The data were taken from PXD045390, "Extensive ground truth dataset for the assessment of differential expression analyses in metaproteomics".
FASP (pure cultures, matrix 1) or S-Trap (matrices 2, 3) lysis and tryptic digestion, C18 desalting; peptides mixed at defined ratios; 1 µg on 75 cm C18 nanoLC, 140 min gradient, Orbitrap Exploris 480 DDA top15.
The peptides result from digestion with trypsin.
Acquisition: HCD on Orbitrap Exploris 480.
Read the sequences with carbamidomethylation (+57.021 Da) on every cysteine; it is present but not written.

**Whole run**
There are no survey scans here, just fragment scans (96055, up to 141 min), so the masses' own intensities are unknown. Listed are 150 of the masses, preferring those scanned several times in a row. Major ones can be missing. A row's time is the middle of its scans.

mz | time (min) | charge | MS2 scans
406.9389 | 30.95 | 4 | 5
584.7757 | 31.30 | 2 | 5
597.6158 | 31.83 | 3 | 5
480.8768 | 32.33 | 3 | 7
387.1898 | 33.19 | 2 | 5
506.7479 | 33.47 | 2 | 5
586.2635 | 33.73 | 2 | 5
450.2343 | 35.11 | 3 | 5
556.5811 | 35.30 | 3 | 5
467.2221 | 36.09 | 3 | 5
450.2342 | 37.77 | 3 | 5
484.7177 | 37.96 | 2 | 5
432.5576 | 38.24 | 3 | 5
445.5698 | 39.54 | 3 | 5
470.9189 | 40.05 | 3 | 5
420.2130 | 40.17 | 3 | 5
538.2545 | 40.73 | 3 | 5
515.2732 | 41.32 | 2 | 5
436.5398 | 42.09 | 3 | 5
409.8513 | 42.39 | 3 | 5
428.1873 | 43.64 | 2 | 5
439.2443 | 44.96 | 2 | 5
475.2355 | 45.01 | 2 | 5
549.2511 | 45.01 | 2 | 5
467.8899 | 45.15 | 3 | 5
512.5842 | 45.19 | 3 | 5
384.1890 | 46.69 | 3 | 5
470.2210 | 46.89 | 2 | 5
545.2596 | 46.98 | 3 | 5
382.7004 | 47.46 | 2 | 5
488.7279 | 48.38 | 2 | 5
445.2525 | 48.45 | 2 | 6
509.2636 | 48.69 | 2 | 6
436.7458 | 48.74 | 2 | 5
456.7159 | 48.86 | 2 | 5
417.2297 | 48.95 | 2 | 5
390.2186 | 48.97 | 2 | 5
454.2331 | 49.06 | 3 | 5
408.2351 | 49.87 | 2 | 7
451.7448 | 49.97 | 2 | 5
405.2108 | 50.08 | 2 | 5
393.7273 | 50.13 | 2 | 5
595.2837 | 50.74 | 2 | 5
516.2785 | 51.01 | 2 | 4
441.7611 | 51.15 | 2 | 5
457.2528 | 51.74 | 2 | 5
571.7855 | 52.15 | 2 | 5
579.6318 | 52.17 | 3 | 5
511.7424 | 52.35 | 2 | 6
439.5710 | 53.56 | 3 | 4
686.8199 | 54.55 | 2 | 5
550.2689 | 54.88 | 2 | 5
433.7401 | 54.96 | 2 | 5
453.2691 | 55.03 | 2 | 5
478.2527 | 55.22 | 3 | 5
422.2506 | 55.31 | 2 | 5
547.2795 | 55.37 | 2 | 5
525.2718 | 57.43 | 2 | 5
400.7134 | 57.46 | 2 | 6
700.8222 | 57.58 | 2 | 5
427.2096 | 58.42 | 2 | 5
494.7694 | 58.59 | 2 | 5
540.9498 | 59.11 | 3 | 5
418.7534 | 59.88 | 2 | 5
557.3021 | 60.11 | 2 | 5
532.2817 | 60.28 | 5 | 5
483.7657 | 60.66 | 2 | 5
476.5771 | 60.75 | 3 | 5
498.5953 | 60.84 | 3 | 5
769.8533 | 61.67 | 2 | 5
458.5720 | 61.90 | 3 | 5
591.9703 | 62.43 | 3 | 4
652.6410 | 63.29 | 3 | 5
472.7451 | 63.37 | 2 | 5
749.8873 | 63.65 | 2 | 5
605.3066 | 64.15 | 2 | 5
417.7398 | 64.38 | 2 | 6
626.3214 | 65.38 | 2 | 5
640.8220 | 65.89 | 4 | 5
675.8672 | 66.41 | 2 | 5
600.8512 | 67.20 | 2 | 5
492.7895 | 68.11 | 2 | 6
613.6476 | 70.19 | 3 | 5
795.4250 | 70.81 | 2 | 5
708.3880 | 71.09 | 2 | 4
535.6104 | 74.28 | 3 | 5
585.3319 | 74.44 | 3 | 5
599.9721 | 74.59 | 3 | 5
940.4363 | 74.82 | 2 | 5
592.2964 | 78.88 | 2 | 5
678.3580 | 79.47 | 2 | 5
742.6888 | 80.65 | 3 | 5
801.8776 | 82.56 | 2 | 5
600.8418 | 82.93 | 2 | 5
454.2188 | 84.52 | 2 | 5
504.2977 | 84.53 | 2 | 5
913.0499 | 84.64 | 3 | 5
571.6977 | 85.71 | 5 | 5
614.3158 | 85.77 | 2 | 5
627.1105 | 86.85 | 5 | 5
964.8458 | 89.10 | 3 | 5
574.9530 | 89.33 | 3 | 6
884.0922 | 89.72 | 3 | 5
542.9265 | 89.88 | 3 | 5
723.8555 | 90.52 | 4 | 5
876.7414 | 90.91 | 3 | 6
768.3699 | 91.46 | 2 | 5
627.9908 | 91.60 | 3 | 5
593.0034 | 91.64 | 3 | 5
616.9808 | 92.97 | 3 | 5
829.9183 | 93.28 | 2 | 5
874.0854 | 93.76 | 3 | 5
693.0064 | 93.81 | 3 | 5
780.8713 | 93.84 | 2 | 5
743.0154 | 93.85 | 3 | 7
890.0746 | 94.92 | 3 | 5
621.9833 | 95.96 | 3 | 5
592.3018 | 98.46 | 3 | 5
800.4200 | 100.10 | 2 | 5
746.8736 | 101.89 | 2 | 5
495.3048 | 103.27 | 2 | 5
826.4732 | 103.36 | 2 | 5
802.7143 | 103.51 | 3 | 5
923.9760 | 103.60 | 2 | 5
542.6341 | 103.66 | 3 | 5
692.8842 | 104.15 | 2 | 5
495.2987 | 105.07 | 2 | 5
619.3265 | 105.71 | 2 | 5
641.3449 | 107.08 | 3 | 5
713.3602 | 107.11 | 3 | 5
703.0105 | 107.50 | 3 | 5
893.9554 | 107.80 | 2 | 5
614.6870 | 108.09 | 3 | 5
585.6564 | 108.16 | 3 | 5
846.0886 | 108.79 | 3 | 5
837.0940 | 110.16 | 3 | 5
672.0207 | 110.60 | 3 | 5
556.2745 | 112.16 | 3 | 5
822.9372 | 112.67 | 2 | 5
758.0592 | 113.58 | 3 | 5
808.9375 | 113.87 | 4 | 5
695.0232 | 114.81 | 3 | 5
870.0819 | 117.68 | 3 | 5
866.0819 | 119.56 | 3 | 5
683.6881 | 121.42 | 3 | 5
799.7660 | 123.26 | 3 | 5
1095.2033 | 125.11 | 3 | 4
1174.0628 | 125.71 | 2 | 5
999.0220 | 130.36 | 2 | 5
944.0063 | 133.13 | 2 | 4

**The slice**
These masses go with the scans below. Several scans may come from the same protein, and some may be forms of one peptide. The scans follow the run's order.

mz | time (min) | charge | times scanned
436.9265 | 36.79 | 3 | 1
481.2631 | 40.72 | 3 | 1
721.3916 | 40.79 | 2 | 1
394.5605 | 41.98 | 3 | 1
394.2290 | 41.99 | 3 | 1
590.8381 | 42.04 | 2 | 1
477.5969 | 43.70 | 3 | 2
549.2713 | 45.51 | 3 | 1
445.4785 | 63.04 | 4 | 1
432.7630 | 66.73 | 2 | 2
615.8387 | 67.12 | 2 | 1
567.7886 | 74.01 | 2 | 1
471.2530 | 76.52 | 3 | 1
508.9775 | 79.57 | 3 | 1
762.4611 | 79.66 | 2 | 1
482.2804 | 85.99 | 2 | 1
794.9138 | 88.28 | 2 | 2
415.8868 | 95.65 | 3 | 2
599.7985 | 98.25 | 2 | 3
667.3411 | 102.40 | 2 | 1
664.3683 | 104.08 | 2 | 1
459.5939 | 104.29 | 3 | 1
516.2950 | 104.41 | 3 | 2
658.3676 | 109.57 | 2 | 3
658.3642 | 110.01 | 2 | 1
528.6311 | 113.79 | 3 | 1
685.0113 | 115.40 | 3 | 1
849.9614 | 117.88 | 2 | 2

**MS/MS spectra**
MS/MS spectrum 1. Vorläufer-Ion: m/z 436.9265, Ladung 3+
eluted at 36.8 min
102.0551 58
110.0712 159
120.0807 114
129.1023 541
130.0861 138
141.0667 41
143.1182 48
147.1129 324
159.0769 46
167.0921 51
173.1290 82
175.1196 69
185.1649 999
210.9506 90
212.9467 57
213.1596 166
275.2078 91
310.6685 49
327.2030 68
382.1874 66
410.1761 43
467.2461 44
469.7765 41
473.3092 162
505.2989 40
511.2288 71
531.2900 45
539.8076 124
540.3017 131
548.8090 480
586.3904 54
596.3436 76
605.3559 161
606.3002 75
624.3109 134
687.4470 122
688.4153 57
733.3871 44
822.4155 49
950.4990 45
Putative peptide: VIGTNHTLPTKK (prob. 99%)
Source protein: Histidinol dehydrogenase (hisD2, Q1M9G8, Rhizobium johnstonii)
Fragment ions:
| m/z | ion |
|---|---|
| 185.1649 | a2 |
| 129.1023 | y1-18 |
| 548.8090 | y10^2 |
| 147.1129 | y1 |
| 213.1596 | b2 |
| 473.3092 | y4 |
| 605.3559 | y11^2 |
| 110.0712 | imm(H) |
| 130.0861 | y1-17 |
| 540.3017 | y10-17^2 |
| 539.8076 | y10-18^2 |
| 687.4470 | y6 |
| 275.2078 | y2 |
| 596.3436 | y11-18^2 |
| 327.2030 | internal-PTK |
| 586.3904 | y5 |
| 159.0769 | internal-GT |
| 410.1761 | internal-GTNH |
| 141.0667 | internal-GT-18 |
| 469.7765 | y8^2 |

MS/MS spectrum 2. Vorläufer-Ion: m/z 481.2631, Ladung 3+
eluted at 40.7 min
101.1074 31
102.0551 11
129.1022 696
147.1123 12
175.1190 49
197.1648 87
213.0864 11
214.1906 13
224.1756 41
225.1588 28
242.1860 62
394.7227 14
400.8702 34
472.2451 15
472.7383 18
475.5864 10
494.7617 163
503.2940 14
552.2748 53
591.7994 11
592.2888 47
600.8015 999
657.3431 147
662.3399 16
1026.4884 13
Putative peptide: KLPDAERENLTR (prob. 99%)
Source protein: ArsC family reductase (RL0290, Q1MMM2, Rhizobium johnstonii)
Fragment ions:
| m/z | ion |
|---|---|
| 600.8015 | y10^2 |
| 494.7617 | y8^2 |
| 657.3431 | y11^2 |
| 242.1860 | b2 |
| 552.2748 | y9^2 |
| 175.1190 | y1 |
| 592.2888 | y10-17^2 |
| 224.1756 | b2-18 |
| 400.8702 | y10^3 |
| 101.1074 | a1 |
| 225.1588 | b2-17 |
| 503.2940 | y4 |
| 394.7227 | y6^2 |
| 214.1906 | a2 |
| 213.0864 | internal-PD |
| 591.7994 | y10-18^2 |
| 102.0551 | imm(E) |
| 475.5864 | p-17^3 |

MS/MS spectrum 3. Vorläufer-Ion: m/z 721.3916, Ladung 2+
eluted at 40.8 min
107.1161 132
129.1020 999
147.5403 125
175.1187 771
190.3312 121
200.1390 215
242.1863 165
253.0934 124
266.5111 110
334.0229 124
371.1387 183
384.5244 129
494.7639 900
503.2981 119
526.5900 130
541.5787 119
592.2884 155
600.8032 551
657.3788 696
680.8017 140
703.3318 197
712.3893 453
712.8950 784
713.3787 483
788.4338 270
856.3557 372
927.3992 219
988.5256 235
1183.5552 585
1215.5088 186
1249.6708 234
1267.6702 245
The same neutral mass as scan 2, in a different charge state and at about the same time. Shared peaks include that scan's b2, y1, y4, y8^2 and y10^2.
Putative peptide: KLPDAERENLTR (prob. 90%)
Source protein: ArsC family reductase (RL0290, Q1MMM2, Rhizobium johnstonii)
Fragment ions:
| m/z | ion |
|---|---|
| 494.7639 | y8^2 |
| 712.8950 | p-18^2 13C |
| 175.1187 | y1 |
| 1183.5552 | y10-17 |
| 600.8032 | y10^2 |
| 712.3893 | p-18^2 |
| 788.4338 | y6 |
| 1267.6702 | b11 |
| 988.5256 | y8 |
| 1249.6708 | b11-18 |
| 242.1863 | b2 |
| 592.2884 | y10-17^2 |
| 503.2981 | y4 |

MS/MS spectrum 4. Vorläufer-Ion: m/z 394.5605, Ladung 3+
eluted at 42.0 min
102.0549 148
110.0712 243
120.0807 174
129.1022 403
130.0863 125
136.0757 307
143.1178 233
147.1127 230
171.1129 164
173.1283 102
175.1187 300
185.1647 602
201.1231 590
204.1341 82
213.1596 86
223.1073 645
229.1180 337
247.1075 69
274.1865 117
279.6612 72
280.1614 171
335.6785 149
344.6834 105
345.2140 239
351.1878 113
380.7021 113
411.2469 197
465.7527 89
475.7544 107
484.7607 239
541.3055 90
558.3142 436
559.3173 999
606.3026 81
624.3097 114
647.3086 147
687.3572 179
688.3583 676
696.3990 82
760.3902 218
Putative peptide: VIGTNHTLPTK with an M+1 precursor (prob. 99%)
Source protein: Histidinol dehydrogenase (hisD2, Q1M9G8, Rhizobium johnstonii)
Fragment ions:
| m/z | ion |
|---|---|
| 185.1647 | a2 |
| 129.1022 | y1-18 |
| 110.0712 | imm(H) |
| 484.7607 | y9^2 |
| 345.2140 | y3 |
| 147.1127 | y1 |
| 130.0863 | y1-17 |
| 475.7544 | y9-18^2 |
| 541.3055 | y10^2 |
| 213.1596 | b2 |
| 696.3990 | y6 |

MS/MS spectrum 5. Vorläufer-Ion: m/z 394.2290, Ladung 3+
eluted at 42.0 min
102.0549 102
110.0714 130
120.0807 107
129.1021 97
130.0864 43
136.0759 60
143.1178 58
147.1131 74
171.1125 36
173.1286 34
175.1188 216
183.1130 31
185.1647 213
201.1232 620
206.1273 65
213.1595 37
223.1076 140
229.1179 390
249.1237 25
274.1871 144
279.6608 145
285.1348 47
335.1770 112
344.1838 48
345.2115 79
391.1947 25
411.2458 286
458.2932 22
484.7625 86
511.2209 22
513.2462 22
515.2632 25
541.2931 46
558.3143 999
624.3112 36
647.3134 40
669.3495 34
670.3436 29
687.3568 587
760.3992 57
Compared with scan 1, the neutral mass is about 128.09 Da lighter. The peaks in common include scan 1's b2 and y1. Moved by the same mass, divided by the ion's charge: scan 1's y4 to 345.2115 (y3 here), y5 to 458.2932 (y4 here), y10^2 to 484.7625 (y9^2 here).
Putative peptide: VIGTNHTLPTK (prob. 90%)
Source protein: Histidinol dehydrogenase (hisD2, Q1M9G8, Rhizobium johnstonii)
Fragment ions:
| m/z | ion |
|---|---|
| 185.1647 | a2 |
| 110.0714 | imm(H) |
| 129.1021 | y1-18 |
| 484.7625 | y9^2 |
| 345.2115 | y3 |
| 147.1131 | y1 |
| 541.2931 | y10^2 |
| 130.0864 | y1-17 |
| 213.1595 | b2 |
| 458.2932 | y4 |

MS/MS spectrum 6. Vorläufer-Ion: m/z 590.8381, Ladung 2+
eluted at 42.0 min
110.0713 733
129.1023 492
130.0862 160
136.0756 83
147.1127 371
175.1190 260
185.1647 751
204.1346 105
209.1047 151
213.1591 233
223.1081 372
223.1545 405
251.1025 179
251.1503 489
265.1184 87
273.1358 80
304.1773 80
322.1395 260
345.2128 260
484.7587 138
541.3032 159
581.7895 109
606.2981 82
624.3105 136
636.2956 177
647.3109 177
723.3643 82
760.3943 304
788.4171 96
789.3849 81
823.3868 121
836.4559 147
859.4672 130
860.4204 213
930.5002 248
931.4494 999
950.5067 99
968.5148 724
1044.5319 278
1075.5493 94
Same neutral mass as scan 5, in a different charge state and at about the same time. The peaks in common include scan 5's b2, y1, y3, y9^2 and y10^2.
Putative peptide: VIGTNHTLPTK (prob. 99%)
Source protein: Histidinol dehydrogenase (hisD2, Q1M9G8, Rhizobium johnstonii)
Fragment ions:
| m/z | ion |
|---|---|
| 185.1647 | a2 |
| 110.0713 | imm(H) |
| 968.5148 | y9 |
| 129.1023 | y1-18 |
| 147.1127 | y1 |
| 345.2128 | y3 |
| 213.1591 | b2 |
| 130.0862 | y1-17 |
| 541.3032 | y10^2 |
| 836.4559 | b8 |
| 484.7587 | y9^2 |
| 950.5067 | y9-18 |

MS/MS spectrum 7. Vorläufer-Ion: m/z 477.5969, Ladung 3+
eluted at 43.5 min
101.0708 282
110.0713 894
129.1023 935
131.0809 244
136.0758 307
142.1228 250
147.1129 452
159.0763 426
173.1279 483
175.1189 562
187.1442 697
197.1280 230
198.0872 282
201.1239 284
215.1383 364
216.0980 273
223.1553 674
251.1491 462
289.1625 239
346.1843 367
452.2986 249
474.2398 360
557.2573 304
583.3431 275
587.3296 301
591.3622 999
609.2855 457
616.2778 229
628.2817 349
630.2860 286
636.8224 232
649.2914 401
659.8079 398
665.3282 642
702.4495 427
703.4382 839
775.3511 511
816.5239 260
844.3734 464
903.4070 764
Putative peptide: NETREPLPPHLK (prob. 85%)
Source protein: Riboflavin biosynthesis protein (ribF, Q1MKX1, Rhizobium johnstonii)
Fragment ions:
| m/z | ion |
|---|---|
| 591.3622 | y5 |
| 129.1023 | y1-18 |
| 110.0713 | imm(H) |
| 147.1129 | y1 |
| 630.2860 | b5 |
| 216.0980 | a2 |

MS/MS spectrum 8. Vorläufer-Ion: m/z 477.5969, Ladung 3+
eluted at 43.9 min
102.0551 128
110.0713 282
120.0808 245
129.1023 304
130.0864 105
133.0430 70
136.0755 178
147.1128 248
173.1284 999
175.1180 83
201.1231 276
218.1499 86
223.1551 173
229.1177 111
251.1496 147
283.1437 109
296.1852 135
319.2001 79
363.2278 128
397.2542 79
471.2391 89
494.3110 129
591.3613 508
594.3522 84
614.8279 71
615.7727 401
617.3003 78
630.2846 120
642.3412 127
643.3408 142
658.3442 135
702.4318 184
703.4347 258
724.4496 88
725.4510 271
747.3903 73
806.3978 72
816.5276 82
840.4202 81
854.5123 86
The same precursor as scan 7 and at about the same time. Shared peaks include that scan's b5, y1 and y5.
Putative peptide: NETREPLPPHLK (prob. 99%)
Source protein: Riboflavin biosynthesis protein (ribF, Q1MKX1, Rhizobium johnstonii)
Fragment ions:
| m/z | ion |
|---|---|
| 591.3613 | y5 |
| 129.1023 | y1-18 |
| 110.0713 | imm(H) |
| 147.1128 | y1 |
| 296.1852 | y5^2 |
| 494.3110 | y4 |
| 102.0551 | imm(E) |
| 630.2846 | b5 |
| 130.0864 | y1-17 |
| 594.3522 | y10^2 |
| 840.4202 | b7 |
| 397.2542 | y3 |

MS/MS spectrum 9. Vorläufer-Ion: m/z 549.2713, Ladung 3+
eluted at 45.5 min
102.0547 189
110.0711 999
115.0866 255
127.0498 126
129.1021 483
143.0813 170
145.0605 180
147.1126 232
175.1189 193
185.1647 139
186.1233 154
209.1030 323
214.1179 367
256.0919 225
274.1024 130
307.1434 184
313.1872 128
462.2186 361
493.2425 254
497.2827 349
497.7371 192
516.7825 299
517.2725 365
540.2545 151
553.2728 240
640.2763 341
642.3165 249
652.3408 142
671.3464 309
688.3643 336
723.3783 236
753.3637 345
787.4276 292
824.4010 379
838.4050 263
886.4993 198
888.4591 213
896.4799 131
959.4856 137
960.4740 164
Putative peptide: RQDGTLHDAVASYGR (prob. 90%)
Source protein: Riboflavin biosynthesis protein (ribF, Q1MKX1, Rhizobium johnstonii)
Fragment ions:
| m/z | ion |
|---|---|
| 110.0711 | imm(H) |
| 462.2186 | b8^2 |
| 671.3464 | b6 |
| 838.4050 | y8 |
| 553.2728 | y5 |
| 723.3783 | y7 |
| 175.1189 | y1 |
| 497.7371 | b9^2 |
| 540.2545 | b5-18 |
| 652.3408 | y6 |
Probable co-eluting peptide: GSEALM[Oxidation]SVCK, 2+, precursor 549.25. Ions: b2 145.0605, y1 147.1126, b3 274.1024, y2 307.1434, y4 493.2425, y5 640.2763, y6 753.3637, y7 824.4010

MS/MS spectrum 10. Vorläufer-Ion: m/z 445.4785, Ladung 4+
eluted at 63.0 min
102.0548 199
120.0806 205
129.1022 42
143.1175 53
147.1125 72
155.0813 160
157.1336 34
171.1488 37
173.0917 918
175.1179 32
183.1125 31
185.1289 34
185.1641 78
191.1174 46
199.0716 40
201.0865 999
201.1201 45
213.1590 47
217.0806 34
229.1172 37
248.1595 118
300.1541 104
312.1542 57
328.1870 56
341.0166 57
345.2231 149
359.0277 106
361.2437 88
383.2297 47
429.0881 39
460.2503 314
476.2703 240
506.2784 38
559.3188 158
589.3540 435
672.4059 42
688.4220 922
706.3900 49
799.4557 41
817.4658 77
Putative peptide: no peptide assigned

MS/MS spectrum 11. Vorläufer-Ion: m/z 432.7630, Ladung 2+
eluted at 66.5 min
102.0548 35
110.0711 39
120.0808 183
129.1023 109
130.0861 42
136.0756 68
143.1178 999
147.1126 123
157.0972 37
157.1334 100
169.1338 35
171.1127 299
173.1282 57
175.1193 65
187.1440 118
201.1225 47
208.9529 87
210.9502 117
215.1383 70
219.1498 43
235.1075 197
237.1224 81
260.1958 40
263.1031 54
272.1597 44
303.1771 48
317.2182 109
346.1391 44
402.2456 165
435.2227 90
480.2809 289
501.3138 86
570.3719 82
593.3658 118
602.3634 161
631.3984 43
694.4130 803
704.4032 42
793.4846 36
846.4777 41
Putative peptide: AVTIYGIK (prob. 99%)
Source protein: ArsC family reductase (RL0290, Q1MMM2, Rhizobium johnstonii)
Fragment ions:
| m/z | ion |
|---|---|
| 143.1178 | a2 |
| 694.4130 | y6 |
| 171.1127 | b2 |
| 480.2809 | y4 |
| 147.1126 | y1 |
| 187.1440 | internal-TI-28 |
| 593.3658 | y5 |
| 129.1023 | y1-18 |
| 317.2182 | y3 |
| 435.2227 | internal-TIYG |
| 215.1383 | internal-TI |
| 136.0756 | imm(Y) |
| 173.1282 | internal-VT-28 |
| 201.1225 | internal-VT |
| 272.1597 | b3 |
| 130.0861 | y1-17 |
| 260.1958 | y2 |
| 793.4846 | y7 |

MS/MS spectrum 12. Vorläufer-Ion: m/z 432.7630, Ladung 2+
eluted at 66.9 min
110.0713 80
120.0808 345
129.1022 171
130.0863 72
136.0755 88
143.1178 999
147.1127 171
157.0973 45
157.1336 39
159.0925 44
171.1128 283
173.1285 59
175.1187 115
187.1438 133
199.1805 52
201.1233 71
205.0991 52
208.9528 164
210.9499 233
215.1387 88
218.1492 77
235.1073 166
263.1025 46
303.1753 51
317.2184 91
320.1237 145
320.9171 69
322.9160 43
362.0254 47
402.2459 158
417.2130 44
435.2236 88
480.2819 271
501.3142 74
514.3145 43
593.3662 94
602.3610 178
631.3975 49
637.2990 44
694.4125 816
Same precursor as scan 11 and at about the same time. Shared peaks include scan 11's b2, y1, y3, y4, y5 and y6.
Putative peptide: AVTIYGIK (prob. 99%)
Source protein: ArsC family reductase (RL0290, Q1MMM2, Rhizobium johnstonii)
Fragment ions:
| m/z | ion |
|---|---|
| 143.1178 | a2 |
| 694.4125 | y6 |
| 171.1128 | b2 |
| 480.2819 | y4 |
| 147.1127 | y1 |
| 129.1022 | y1-18 |
| 187.1438 | internal-TI-28 |
| 593.3662 | y5 |
| 317.2184 | y3 |
| 435.2236 | internal-TIYG |
| 136.0755 | imm(Y) |
| 215.1387 | internal-TI |
| 130.0863 | y1-17 |
| 201.1233 | internal-VT |
| 173.1285 | internal-VT-28 |

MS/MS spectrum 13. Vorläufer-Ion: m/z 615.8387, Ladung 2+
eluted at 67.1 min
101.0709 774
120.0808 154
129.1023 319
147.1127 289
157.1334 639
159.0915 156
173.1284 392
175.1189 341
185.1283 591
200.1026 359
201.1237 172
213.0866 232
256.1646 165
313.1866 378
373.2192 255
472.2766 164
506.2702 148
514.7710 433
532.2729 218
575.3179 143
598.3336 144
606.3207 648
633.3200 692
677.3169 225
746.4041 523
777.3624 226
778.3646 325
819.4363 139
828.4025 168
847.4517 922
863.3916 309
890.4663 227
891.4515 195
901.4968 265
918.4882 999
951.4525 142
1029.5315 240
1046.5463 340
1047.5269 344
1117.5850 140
Putative peptide: LAQATLTEIDR (prob. 99%)
Source protein: Histidinol dehydrogenase (hisD2, Q1M9G8, Rhizobium johnstonii)
Fragment ions:
| m/z | ion |
|---|---|
| 918.4882 | y8 |
| 847.4517 | y7 |
| 101.0709 | imm(Q) |
| 633.3200 | y5 |
| 157.1334 | a2 |
| 185.1283 | b2 |
| 746.4041 | y6 |
| 514.7710 | y9-18^2 |
| 313.1866 | b3 |
| 200.1026 | internal-AQ |
| 175.1189 | y1 |
| 1046.5463 | y9 |
| 532.2729 | y4 |
| 1117.5850 | y10 |

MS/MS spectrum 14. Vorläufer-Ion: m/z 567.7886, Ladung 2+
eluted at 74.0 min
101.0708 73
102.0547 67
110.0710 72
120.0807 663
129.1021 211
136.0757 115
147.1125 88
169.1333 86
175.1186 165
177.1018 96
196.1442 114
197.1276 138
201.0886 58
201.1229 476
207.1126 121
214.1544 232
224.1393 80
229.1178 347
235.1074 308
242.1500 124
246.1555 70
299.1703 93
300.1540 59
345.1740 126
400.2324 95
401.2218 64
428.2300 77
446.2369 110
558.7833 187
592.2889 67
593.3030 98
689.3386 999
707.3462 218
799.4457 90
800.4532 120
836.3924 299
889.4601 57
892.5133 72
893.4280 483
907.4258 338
Putative peptide: QLGFPTANMR (prob. 99%)
Source protein: Riboflavin biosynthesis protein (ribF, Q1MKX1, Rhizobium johnstonii)
Fragment ions:
| m/z | ion |
|---|---|
| 689.3386 | y6 |
| 120.0807 | imm(F) |
| 893.4280 | y8 |
| 214.1544 | a2 |
| 558.7833 | p-18^2 |
| 175.1186 | y1 |
| 345.1740 | y6^2 |
| 242.1500 | b2 |
| 446.2369 | b4 |
| 299.1703 | b3 |
| 224.1393 | b2-18 |
| 428.2300 | b4-18 |
| 101.0708 | a1 |
| 592.2889 | y5 |
Probable co-eluting peptide: DLAENFAEAR, 2+, precursor 568.27. Ions: b2 229.1178, y2 246.1555, b3 300.1540, y5 593.3030, y6 707.3462, y7 836.3924, y8 907.4258

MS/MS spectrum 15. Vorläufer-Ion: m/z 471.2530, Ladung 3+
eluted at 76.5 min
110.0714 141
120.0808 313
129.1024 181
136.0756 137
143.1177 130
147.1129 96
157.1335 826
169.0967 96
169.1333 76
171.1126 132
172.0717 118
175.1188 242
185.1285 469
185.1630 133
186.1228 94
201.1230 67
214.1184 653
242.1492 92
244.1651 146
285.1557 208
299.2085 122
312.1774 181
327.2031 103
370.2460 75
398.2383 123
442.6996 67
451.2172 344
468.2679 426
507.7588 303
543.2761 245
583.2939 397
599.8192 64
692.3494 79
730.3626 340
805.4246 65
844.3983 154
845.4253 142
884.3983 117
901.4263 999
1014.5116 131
Putative peptide: GGVIAIGNFDGVHR (prob. 99%)
Source protein: Riboflavin biosynthesis protein (ribF, Q1MKX1, Rhizobium johnstonii)
Fragment ions:
| m/z | ion |
|---|---|
| 901.4263 | y8 |
| 157.1335 | internal-IA-28 |
| 214.1184 | b3 |
| 185.1285 | internal-IA |
| 468.2679 | y4 |
| 583.2939 | y5 |
| 451.2172 | y8^2 |
| 730.3626 | y6 |
| 120.0808 | imm(F) |
| 507.7588 | y9^2 |
| 543.2761 | y10^2 |
| 175.1188 | y1 |
| 285.1557 | internal-IGN |
| 312.1774 | y2 |
| 844.3983 | y7 |
| 110.0714 | imm(H) |
| 171.1126 | internal-IG |
| 1014.5116 | y9 |
| 143.1177 | internal-IG-28 |
| 398.2383 | b5 |
| 299.2085 | a4 |
| 172.0717 | internal-GN |
| 884.3983 | y8-17 |
| 327.2031 | b4 |
| 186.1228 | a3 |
| 242.1492 | internal-AIG |
| 370.2460 | a5 |
| 442.6996 | y8-17^2 |
| 599.8192 | y11^2 |

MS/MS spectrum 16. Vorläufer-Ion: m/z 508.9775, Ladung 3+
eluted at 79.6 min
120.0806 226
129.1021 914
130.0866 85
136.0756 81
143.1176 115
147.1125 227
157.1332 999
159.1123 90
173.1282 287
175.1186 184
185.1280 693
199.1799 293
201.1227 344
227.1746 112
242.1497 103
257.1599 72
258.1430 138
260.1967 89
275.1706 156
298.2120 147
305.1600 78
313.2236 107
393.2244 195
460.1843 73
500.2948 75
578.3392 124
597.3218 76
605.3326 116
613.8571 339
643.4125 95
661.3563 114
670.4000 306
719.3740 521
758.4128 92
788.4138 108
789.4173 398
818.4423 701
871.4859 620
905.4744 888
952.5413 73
Putative peptide: ALLAGVKPLGTLDQK with an M+1 precursor (prob. 99%)
Source protein: Riboflavin biosynthesis protein (ribF, Q1MKX1, Rhizobium johnstonii)
Fragment ions:
| m/z | ion |
|---|---|
| 157.1332 | a2 |
| 129.1021 | y1-18 |
| 185.1280 | b2 |
| 871.4859 | y8 |
| 613.8571 | y12^2 |
| 670.4000 | y13^2 |
| 147.1125 | y1 |
| 275.1706 | y2 |
| 298.2120 | b3 |
| 258.1430 | y2-17 |
| 578.3392 | y11^2 |
| 661.3563 | y6 |
| 242.1497 | internal-LAG |
| 130.0866 | y1-17 |
| 597.3218 | internal-PLGTLD |
| 500.2948 | y9^2 |
| 257.1599 | y2-18 |

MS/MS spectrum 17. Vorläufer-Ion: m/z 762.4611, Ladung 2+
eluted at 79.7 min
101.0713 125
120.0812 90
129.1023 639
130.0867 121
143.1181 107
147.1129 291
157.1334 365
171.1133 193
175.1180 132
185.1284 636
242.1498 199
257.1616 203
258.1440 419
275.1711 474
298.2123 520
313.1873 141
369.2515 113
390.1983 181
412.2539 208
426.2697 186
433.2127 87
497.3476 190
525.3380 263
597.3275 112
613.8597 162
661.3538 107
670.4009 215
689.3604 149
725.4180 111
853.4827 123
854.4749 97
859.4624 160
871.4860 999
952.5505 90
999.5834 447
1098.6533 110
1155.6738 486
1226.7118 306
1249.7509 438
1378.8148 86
Putative peptide: ALLAGVKPLGTLDQK (prob. 99%)
Source protein: Riboflavin biosynthesis protein (ribF, Q1MKX1, Rhizobium johnstonii)
Fragment ions:
| m/z | ion |
|---|---|
| 871.4860 | y8 |
| 129.1023 | y1-18 |
| 185.1284 | b2 |
| 298.2123 | b3 |
| 1155.6738 | y11 |
| 275.1711 | y2 |
| 999.5834 | y9 |
| 1249.7509 | b13 |
| 258.1440 | y2-17 |
| 157.1334 | a2 |
| 1226.7118 | y12 |
| 147.1129 | y1 |
| 525.3380 | b6 |
| 670.4009 | y13^2 |
| 257.1616 | y2-18 |
| 497.3476 | a6 |
| 426.2697 | b5 |
| 390.1983 | y3 |
| 613.8597 | y12^2 |
| 101.0713 | imm(Q) |
| 853.4827 | y8-18 |
| 130.0867 | y1-17 |
| 369.2515 | b4 |
| 597.3275 | internal-PLGTLD |
| 1098.6533 | y10 |
| 661.3538 | y6 |
Probable co-eluting peptide: VAAAYGNRPLGEGGIGLSGGEALR, 3+, precursor 762.41. Ions: b2 171.1133, y1 175.1180, b3 242.1498, b4 313.1873, y7 689.3604, y9 859.4624

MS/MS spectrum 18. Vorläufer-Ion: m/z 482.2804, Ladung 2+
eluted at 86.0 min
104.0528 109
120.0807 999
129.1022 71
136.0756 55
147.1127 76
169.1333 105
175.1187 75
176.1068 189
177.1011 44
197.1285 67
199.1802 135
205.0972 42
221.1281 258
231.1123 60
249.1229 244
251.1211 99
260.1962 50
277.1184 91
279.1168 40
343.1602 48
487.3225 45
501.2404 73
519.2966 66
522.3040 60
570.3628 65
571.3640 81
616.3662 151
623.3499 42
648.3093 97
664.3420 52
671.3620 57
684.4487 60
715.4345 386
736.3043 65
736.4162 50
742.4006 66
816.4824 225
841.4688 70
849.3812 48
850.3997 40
Putative peptide: FTVENILK (prob. 99%)
Source protein: Histidinol dehydrogenase (hisD2, Q1M9G8, Rhizobium johnstonii)
Fragment ions:
| m/z | ion |
|---|---|
| 120.0807 | imm(F) |
| 715.4345 | y6 |
| 221.1281 | a2 |
| 249.1229 | b2 |
| 816.4824 | y7 |
| 616.3662 | y5 |
| 147.1127 | y1 |
| 129.1022 | y1-18 |
| 231.1123 | b2-18 |
| 260.1962 | y2 |
| 343.1602 | internal-VEN |
| 487.3225 | y4 |

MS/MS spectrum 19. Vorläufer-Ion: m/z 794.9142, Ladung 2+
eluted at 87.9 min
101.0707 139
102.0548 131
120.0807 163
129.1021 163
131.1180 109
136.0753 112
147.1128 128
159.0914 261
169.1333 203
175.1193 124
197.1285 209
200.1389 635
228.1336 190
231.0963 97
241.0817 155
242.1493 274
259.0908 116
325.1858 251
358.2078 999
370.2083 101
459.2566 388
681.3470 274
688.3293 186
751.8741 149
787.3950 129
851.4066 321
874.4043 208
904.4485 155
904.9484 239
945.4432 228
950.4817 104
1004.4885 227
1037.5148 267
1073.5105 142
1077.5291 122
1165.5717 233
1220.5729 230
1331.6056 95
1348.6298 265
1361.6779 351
Putative peptide: NIPVQSVGCYIPGGK (prob. 99%)
Source protein: Histidinol dehydrogenase (hisD2, Q1M9G8, Rhizobium johnstonii)
Fragment ions:
| m/z | ion |
|---|---|
| 358.2078 | y4 |
| 200.1389 | a2 |
| 1361.6779 | y13 |
| 851.4066 | y8 |
| 681.3470 | y13^2 |
| 1037.5148 | y10 |
| 325.1858 | b3 |
| 1165.5717 | y11 |
| 197.1285 | internal-PV |
| 169.1333 | internal-PV-28 |
| 228.1336 | b2 |
| 129.1021 | y1-18 |
| 101.0707 | imm(Q) |
| 147.1128 | y1 |
| 136.0753 | imm(Y) |
| 950.4817 | y9 |
Probable co-eluting peptide: IQQFQAWGAYSYK, 2+, precursor 795.39. Ions: b2 242.1493, b3 370.2083, y6 688.3293, y7 874.4043, y8 945.4432, y9 1073.5105, y10 1220.5729, y11 1348.6298

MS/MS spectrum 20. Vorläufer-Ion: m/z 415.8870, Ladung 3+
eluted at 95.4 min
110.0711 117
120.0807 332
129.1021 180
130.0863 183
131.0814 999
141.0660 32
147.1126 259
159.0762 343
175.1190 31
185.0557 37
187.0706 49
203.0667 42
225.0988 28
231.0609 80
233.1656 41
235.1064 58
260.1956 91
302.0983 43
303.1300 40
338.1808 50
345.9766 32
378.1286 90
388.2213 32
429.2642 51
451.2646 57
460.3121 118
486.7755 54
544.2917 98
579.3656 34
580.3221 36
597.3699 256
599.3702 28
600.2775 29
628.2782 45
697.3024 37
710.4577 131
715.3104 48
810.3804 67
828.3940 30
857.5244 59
Putative peptide: SADDFIHSILK (prob. 99%)
Source protein: Riboflavin biosynthesis protein (ribF, Q1MKX1, Rhizobium johnstonii)
Fragment ions:
| m/z | ion |
|---|---|
| 131.0814 | a2 |
| 159.0762 | b2 |
| 120.0807 | imm(F) |
| 147.1126 | y1 |
| 597.3699 | y5 |
| 130.0863 | y1-17 |
| 129.1021 | y1-18 |
| 710.4577 | y6 |
| 460.3121 | y4 |
| 110.0711 | imm(H) |
| 544.2917 | y9^2 |
| 260.1956 | y2 |
| 378.1286 | internal-DDF |
| 231.0609 | internal-DD |
| 857.5244 | y7 |
| 451.2646 | internal-IHSI |
| 486.7755 | y8^2 |
| 429.2642 | y7^2 |
| 338.1808 | internal-IHS |
| 187.0706 | internal-AD |
| 302.0983 | internal-ADD |
| 203.0667 | internal-DD-28 |
| 579.3656 | y5-18 |
| 141.0660 | b2-18 |
| 225.0988 | internal-HS |

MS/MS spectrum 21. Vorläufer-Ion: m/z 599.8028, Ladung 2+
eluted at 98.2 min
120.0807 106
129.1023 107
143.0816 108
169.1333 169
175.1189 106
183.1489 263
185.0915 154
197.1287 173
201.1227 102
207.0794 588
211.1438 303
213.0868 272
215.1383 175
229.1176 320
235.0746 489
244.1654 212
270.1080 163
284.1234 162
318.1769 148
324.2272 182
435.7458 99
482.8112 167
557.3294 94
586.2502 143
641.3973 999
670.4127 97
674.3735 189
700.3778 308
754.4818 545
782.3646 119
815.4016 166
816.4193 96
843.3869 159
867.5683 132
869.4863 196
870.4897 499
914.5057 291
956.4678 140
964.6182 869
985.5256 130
Putative peptide: DPGLDPEWIR with an M+1 precursor (prob. 80%)
Source protein: Pyruvate carboxylase (RL4638, Q1MAB7, Rhizobium johnstonii), if the peptide is right
Fragment ions:
| m/z | ion |
|---|---|
| 700.3778 | y5 |
| 213.0868 | b2 |
| 815.4016 | y6 |
| 270.1080 | b3 |
| 185.0915 | a2 |
| 175.1189 | y1 |
Probable co-eluting peptide: M[Oxidation]SPILPLIGGGK, 2+, precursor 599.85. Ions: b2 235.0746, y4 318.1769, y7 641.3973, y8 754.4818, y9 867.5683, y10 964.6182

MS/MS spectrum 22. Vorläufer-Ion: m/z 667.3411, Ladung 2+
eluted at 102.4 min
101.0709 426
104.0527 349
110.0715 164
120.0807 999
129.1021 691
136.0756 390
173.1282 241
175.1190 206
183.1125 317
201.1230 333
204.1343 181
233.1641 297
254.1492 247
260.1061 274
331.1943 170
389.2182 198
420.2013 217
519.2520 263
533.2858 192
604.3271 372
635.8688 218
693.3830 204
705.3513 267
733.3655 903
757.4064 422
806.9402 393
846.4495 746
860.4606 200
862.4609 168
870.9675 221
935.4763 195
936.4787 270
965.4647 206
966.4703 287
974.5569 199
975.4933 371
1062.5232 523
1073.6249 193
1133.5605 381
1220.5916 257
Putative peptide: LSASEIEALMNR (prob. 99%)
Source protein: Histidinol dehydrogenase (hisD2, Q1M9G8, Rhizobium johnstonii)
Fragment ions:
| m/z | ion |
|---|---|
| 733.3655 | y6 |
| 846.4495 | y7 |
| 1062.5232 | y9 |
| 1133.5605 | y10 |
| 604.3271 | y5 |
| 975.4933 | y8 |
| 104.0527 | imm(M) |
| 201.1230 | b2 |
| 183.1125 | b2-18 |
| 1220.5916 | y11 |
| 254.1492 | b3-18 |
| 173.1282 | a2 |
| 420.2013 | y3 |
| 175.1190 | y1 |
| 533.2858 | y4 |
Probable co-eluting peptide: FLLHYNFPPYSVGETGR, 3+, precursor 666.33. Ions: y5 519.2520, y7 705.3513, b7 935.4763, y9 965.4647

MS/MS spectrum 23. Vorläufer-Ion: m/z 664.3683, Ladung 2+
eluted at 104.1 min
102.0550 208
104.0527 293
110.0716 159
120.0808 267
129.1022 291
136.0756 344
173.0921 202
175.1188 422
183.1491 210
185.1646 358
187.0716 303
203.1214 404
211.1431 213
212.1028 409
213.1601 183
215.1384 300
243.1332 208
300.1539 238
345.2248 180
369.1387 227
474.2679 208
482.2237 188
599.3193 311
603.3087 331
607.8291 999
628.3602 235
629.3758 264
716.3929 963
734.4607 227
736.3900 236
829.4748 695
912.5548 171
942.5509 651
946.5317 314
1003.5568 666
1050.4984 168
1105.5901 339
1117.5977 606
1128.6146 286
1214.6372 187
Putative peptide: IPNGPDYLLGLR (prob. 99%)
Source protein: CheW3 (cheW3, Q1MC12, Rhizobium johnstonii)
Fragment ions:
| m/z | ion |
|---|---|
| 607.8291 | y11^2 |
| 1003.5568 | y9 |
| 1117.5977 | y10 |
| 175.1188 | y1 |
| 136.0756 | imm(Y) |
| 946.5317 | y8 |
| 599.3193 | y11-17^2 |
| 734.4607 | y6 |
| 211.1431 | b2 |
| 183.1491 | a2 |
| 1214.6372 | y11 |
| 345.2248 | y3 |
Probable co-eluting peptide: EAGELILEAVER, 2+, precursor 664.86. Ions: y4 474.2679, y5 603.3087, y6 716.3929, y7 829.4748

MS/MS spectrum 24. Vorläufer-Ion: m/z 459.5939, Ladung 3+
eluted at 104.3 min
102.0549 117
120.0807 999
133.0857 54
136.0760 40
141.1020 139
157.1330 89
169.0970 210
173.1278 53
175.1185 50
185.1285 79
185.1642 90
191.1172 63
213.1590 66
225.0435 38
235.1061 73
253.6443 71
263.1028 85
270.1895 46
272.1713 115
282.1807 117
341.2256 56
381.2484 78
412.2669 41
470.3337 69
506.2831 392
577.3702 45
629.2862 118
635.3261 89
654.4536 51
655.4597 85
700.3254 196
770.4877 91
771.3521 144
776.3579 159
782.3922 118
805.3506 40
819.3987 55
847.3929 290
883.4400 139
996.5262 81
Putative peptide: PALVLTFEPHPR (prob. 99%)
Source protein: Riboflavin biosynthesis protein (ribF, Q1MKX1, Rhizobium johnstonii)
Fragment ions:
| m/z | ion |
|---|---|
| 120.0807 | imm(F) |
| 506.2831 | y4 |
| 169.0970 | b2 |
| 883.4400 | y7 |
| 141.1020 | a2 |
| 782.3922 | y6 |
| 282.1807 | b3 |
| 102.0549 | imm(E) |
| 272.1713 | y2 |
| 185.1642 | internal-LV-28 |
| 635.3261 | y5 |
| 157.1330 | internal-AL-28 |
| 996.5262 | y8 |
| 185.1285 | internal-AL |
| 381.2484 | b4 |
| 253.6443 | y4^2 |
| 213.1590 | internal-LV |
| 175.1185 | y1 |
| 577.3702 | b6-18 |

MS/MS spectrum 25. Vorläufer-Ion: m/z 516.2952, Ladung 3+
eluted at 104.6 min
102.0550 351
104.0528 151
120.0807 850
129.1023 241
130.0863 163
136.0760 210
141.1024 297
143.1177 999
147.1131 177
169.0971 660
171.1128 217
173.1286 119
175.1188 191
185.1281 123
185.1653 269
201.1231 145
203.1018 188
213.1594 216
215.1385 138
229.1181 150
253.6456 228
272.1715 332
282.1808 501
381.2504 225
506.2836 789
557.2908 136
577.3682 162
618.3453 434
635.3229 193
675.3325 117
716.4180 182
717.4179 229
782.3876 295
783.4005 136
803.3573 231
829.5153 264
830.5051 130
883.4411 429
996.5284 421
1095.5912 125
Compared with scan 24, the neutral mass is about 170.10 Da heavier. Recurring here: that scan's y1, y2, y4, y4^2, y5, y6, y7 and y8.
Putative peptide: GIPALVLTFEPHPR (prob. 99%)
Source protein: Riboflavin biosynthesis protein (ribF, Q1MKX1, Rhizobium johnstonii)
Fragment ions:
| m/z | ion |
|---|---|
| 143.1177 | a2 |
| 120.0807 | imm(F) |
| 506.2836 | y4 |
| 169.0971 | internal-PA |
| 282.1808 | internal-IPA |
| 883.4411 | y7 |
| 996.5284 | y8 |
| 102.0550 | imm(E) |
| 272.1715 | y2 |
| 141.1024 | internal-PA-28 |
| 782.3876 | y6 |
| 185.1653 | internal-LV-28 |
| 253.6456 | y4^2 |
| 381.2504 | internal-PALV |
| 171.1128 | b2 |
| 213.1594 | internal-LV |
| 635.3229 | y5 |
| 175.1188 | y1 |
| 215.1385 | internal-LT |
| 1095.5912 | y9 |
| 185.1281 | internal-AL |

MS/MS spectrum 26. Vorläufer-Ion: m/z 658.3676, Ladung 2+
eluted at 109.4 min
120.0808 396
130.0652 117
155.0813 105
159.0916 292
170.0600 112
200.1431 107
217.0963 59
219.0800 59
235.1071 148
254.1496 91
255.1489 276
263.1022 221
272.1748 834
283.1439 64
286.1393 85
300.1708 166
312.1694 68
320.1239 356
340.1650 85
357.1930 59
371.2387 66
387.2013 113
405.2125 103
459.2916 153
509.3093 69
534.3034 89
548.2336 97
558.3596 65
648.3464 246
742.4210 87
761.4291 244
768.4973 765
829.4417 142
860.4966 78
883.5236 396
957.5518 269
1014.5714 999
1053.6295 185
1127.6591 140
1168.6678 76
Putative peptide: FDGLDPLVAQIK (prob. 99%)
Source protein: Riboflavin biosynthesis protein (ribF, Q1MKX1, Rhizobium johnstonii)
Fragment ions:
| m/z | ion |
|---|---|
| 768.4973 | y7 |
| 883.5236 | y8 |
| 120.0808 | imm(F) |
| 320.1239 | b3 |
| 263.1022 | b2 |
| 1053.6295 | y10 |
| 459.2916 | y4 |
| 235.1071 | a2 |
| 548.2336 | b5 |
| 286.1393 | internal-DGL |
| 509.3093 | internal-PLVAQ |
| 558.3596 | y5 |

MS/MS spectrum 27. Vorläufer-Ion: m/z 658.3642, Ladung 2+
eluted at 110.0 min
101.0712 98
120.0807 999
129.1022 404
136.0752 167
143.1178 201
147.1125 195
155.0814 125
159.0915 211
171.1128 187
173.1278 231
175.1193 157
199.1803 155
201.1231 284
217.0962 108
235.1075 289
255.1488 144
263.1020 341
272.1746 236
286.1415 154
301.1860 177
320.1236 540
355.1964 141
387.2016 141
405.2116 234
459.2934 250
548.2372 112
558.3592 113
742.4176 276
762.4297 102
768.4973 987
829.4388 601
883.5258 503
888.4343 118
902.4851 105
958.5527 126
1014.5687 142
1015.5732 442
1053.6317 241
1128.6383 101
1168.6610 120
Same precursor as scan 26. Recurring here: that scan's b2, b3, b5, y4, y5, y7, y8 and y10.
Putative peptide: FDGLDPLVAQIK (prob. 99%)
Source protein: Riboflavin biosynthesis protein (ribF, Q1MKX1, Rhizobium johnstonii)
Fragment ions:
| m/z | ion |
|---|---|
| 120.0807 | imm(F) |
| 768.4973 | y7 |
| 320.1236 | b3 |
| 883.5258 | y8 |
| 129.1022 | y1-18 |
| 263.1020 | b2 |
| 235.1075 | a2 |
| 459.2934 | y4 |
| 1053.6317 | y10 |
| 143.1178 | internal-GL-28 |
| 147.1125 | y1 |
| 171.1128 | internal-GL |
| 286.1415 | internal-DGL |
| 1168.6610 | y11 |
| 558.3592 | y5 |
| 548.2372 | b5 |
| 101.0712 | imm(Q) |

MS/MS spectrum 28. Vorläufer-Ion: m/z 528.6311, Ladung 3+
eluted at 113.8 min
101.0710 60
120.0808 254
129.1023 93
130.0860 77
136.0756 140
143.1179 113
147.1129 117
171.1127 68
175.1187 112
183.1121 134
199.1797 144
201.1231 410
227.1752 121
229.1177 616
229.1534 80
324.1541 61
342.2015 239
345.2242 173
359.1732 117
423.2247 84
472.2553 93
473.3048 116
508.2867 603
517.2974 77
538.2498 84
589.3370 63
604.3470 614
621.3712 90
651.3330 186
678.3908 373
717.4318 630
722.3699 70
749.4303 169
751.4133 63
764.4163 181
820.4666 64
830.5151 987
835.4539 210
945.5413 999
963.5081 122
Putative peptide: LPPEVDLAAGIYAVR (prob. 99%)
Source protein: Riboflavin biosynthesis protein (ribF, Q1MKX1, Rhizobium johnstonii)
Fragment ions:
| m/z | ion |
|---|---|
| 604.3470 | y5-17 |
| 508.2867 | y4 |
| 678.3908 | y6 |
| 835.4539 | b8 |
| 651.3330 | b6 |
| 764.4163 | b7 |
| 345.2242 | y3 |
| 749.4303 | y7 |
| 136.0756 | imm(Y) |
| 963.5081 | b10 |
| 175.1187 | y1 |
| 621.3712 | y5 |
| 423.2247 | internal-PPEV |
| 538.2498 | internal-PPEVD |
| 820.4666 | y8 |
| 324.1541 | internal-PPE |

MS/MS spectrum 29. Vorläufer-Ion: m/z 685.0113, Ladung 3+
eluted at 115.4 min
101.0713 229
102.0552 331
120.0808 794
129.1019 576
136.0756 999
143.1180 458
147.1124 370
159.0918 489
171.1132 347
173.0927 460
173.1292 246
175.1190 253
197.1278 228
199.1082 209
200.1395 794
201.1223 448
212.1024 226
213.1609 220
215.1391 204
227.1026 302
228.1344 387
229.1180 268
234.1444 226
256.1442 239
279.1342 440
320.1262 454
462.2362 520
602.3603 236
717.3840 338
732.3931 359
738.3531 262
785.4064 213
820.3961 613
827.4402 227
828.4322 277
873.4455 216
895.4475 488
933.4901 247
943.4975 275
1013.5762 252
Putative peptide: THLEAWIDEAGLDTVLNR (prob. 60%)
Source protein: ArsC family reductase (RL0290, Q1MMM2, Rhizobium johnstonii), if the peptide is right
Fragment ions:
| m/z | ion |
|---|---|
| 159.0918 | imm(W) |
| 717.3840 | y6 |
| 102.0552 | imm(E) |
| 738.3531 | b6 |
| 175.1190 | y1 |
| 602.3603 | y5 |

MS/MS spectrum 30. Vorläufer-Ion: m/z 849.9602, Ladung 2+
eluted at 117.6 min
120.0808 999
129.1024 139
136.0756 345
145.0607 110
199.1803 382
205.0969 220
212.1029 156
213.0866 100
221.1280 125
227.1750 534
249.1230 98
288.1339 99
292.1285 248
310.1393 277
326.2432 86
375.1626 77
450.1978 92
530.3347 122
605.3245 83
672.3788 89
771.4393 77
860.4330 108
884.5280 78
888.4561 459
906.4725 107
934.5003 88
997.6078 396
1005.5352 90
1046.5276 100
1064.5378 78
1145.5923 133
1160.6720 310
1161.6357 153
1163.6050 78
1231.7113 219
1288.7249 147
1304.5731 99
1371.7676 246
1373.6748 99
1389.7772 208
Putative peptide: LLVGFKPEIYAGTFGS (prob. 99%)
Source protein: ArsC family reductase (RL0290, Q1MMM2, Rhizobium johnstonii)
Fragment ions:
| m/z | ion |
|---|---|
| 120.0808 | imm(F) |
| 227.1750 | b2 |
| 997.6078 | b9 |
| 199.1803 | a2 |
| 136.0756 | imm(Y) |
| 1160.6720 | b10 |
| 310.1393 | y3 |
| 292.1285 | y3-18 |
| 1371.7676 | b13-18 |
| 205.0969 | internal-GF |
| 1231.7113 | b11 |
| 1389.7772 | b13 |
| 1288.7249 | b12 |
| 221.1280 | internal-TF-28 |
| 530.3347 | b5 |
| 145.0607 | y2-18 |
| 1373.6748 | y13 |
| 249.1230 | internal-TF |
| 450.1978 | y5-18 |
| 326.2432 | b3 |
| 884.5280 | b8 |

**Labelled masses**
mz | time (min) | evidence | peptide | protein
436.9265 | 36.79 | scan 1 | VIGTNHTLPTKK | hisD2
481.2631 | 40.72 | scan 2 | KLPDAERENLTR | ArsC family reductase (Q1MMM2)
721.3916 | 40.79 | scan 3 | KLPDAERENLTR | ArsC family reductase (Q1MMM2)
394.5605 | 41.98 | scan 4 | VIGTNHTLPTK with an M+1 precursor | hisD2
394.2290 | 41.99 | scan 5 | VIGTNHTLPTK | hisD2
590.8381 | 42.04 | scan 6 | VIGTNHTLPTK | hisD2
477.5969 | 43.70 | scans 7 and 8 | NETREPLPPHLK | ribF
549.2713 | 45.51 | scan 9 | RQDGTLHDAVASYGR | ribF
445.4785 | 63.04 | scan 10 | unassigned | -
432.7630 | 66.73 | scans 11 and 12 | AVTIYGIK | ArsC family reductase (Q1MMM2)
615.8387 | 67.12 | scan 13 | LAQATLTEIDR | hisD2
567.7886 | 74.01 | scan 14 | QLGFPTANMR | ribF
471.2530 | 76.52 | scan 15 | GGVIAIGNFDGVHR | ribF
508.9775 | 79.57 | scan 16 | ALLAGVKPLGTLDQK with an M+1 precursor | ribF
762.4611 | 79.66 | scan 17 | ALLAGVKPLGTLDQK | ribF
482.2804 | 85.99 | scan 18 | FTVENILK | hisD2
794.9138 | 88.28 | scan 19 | NIPVQSVGCYIPGGK | hisD2
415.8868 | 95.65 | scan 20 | SADDFIHSILK | ribF
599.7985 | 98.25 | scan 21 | DPGLDPEWIR with an M+1 precursor (uncertain) | Pyruvate carboxylase (Q1MAB7), if the peptide is right
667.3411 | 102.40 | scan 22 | LSASEIEALMNR | hisD2
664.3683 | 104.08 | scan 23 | IPNGPDYLLGLR | cheW3
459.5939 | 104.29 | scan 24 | PALVLTFEPHPR | ribF
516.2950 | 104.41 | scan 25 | GIPALVLTFEPHPR | ribF
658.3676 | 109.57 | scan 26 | FDGLDPLVAQIK | ribF
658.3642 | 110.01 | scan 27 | FDGLDPLVAQIK | ribF
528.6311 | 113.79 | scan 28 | LPPEVDLAAGIYAVR | ribF
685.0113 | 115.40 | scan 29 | THLEAWIDEAGLDTVLNR (uncertain) | ArsC family reductase (Q1MMM2), if the peptide is right
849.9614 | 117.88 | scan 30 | LLVGFKPEIYAGTFGS | ArsC family reductase (Q1MMM2)

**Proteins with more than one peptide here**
- Scans 1, 4, 5, 6, 13, 18, 19 and 22: 6 peptides of Histidinol dehydrogenase (hisD2, Q1M9G8, Rhizobium johnstonii). These scans cover residues 24-31, 58-69, 113-127, 269-279 and 355-366 of its 436 residues.
- Scans 2, 3, 11, 12 and 30: 3 peptides of ArsC family reductase (RL0290, Q1MMM2, Rhizobium johnstonii). These scans cover residues 2-9, 65-76 and 101-116 of its 116 residues. Scan 29 may belong here too.
- Scans 7, 8, 9, 14, 15, 16, 17, 20, 24, 25, 26, 27 and 28: 10 peptides of Riboflavin biosynthesis protein (ribF, Q1MKX1, Rhizobium johnstonii). These scans cover residues 7-32, 49-62, 105-115, 207-231, 234-248, 290-301 and 309-323 of its 327 residues.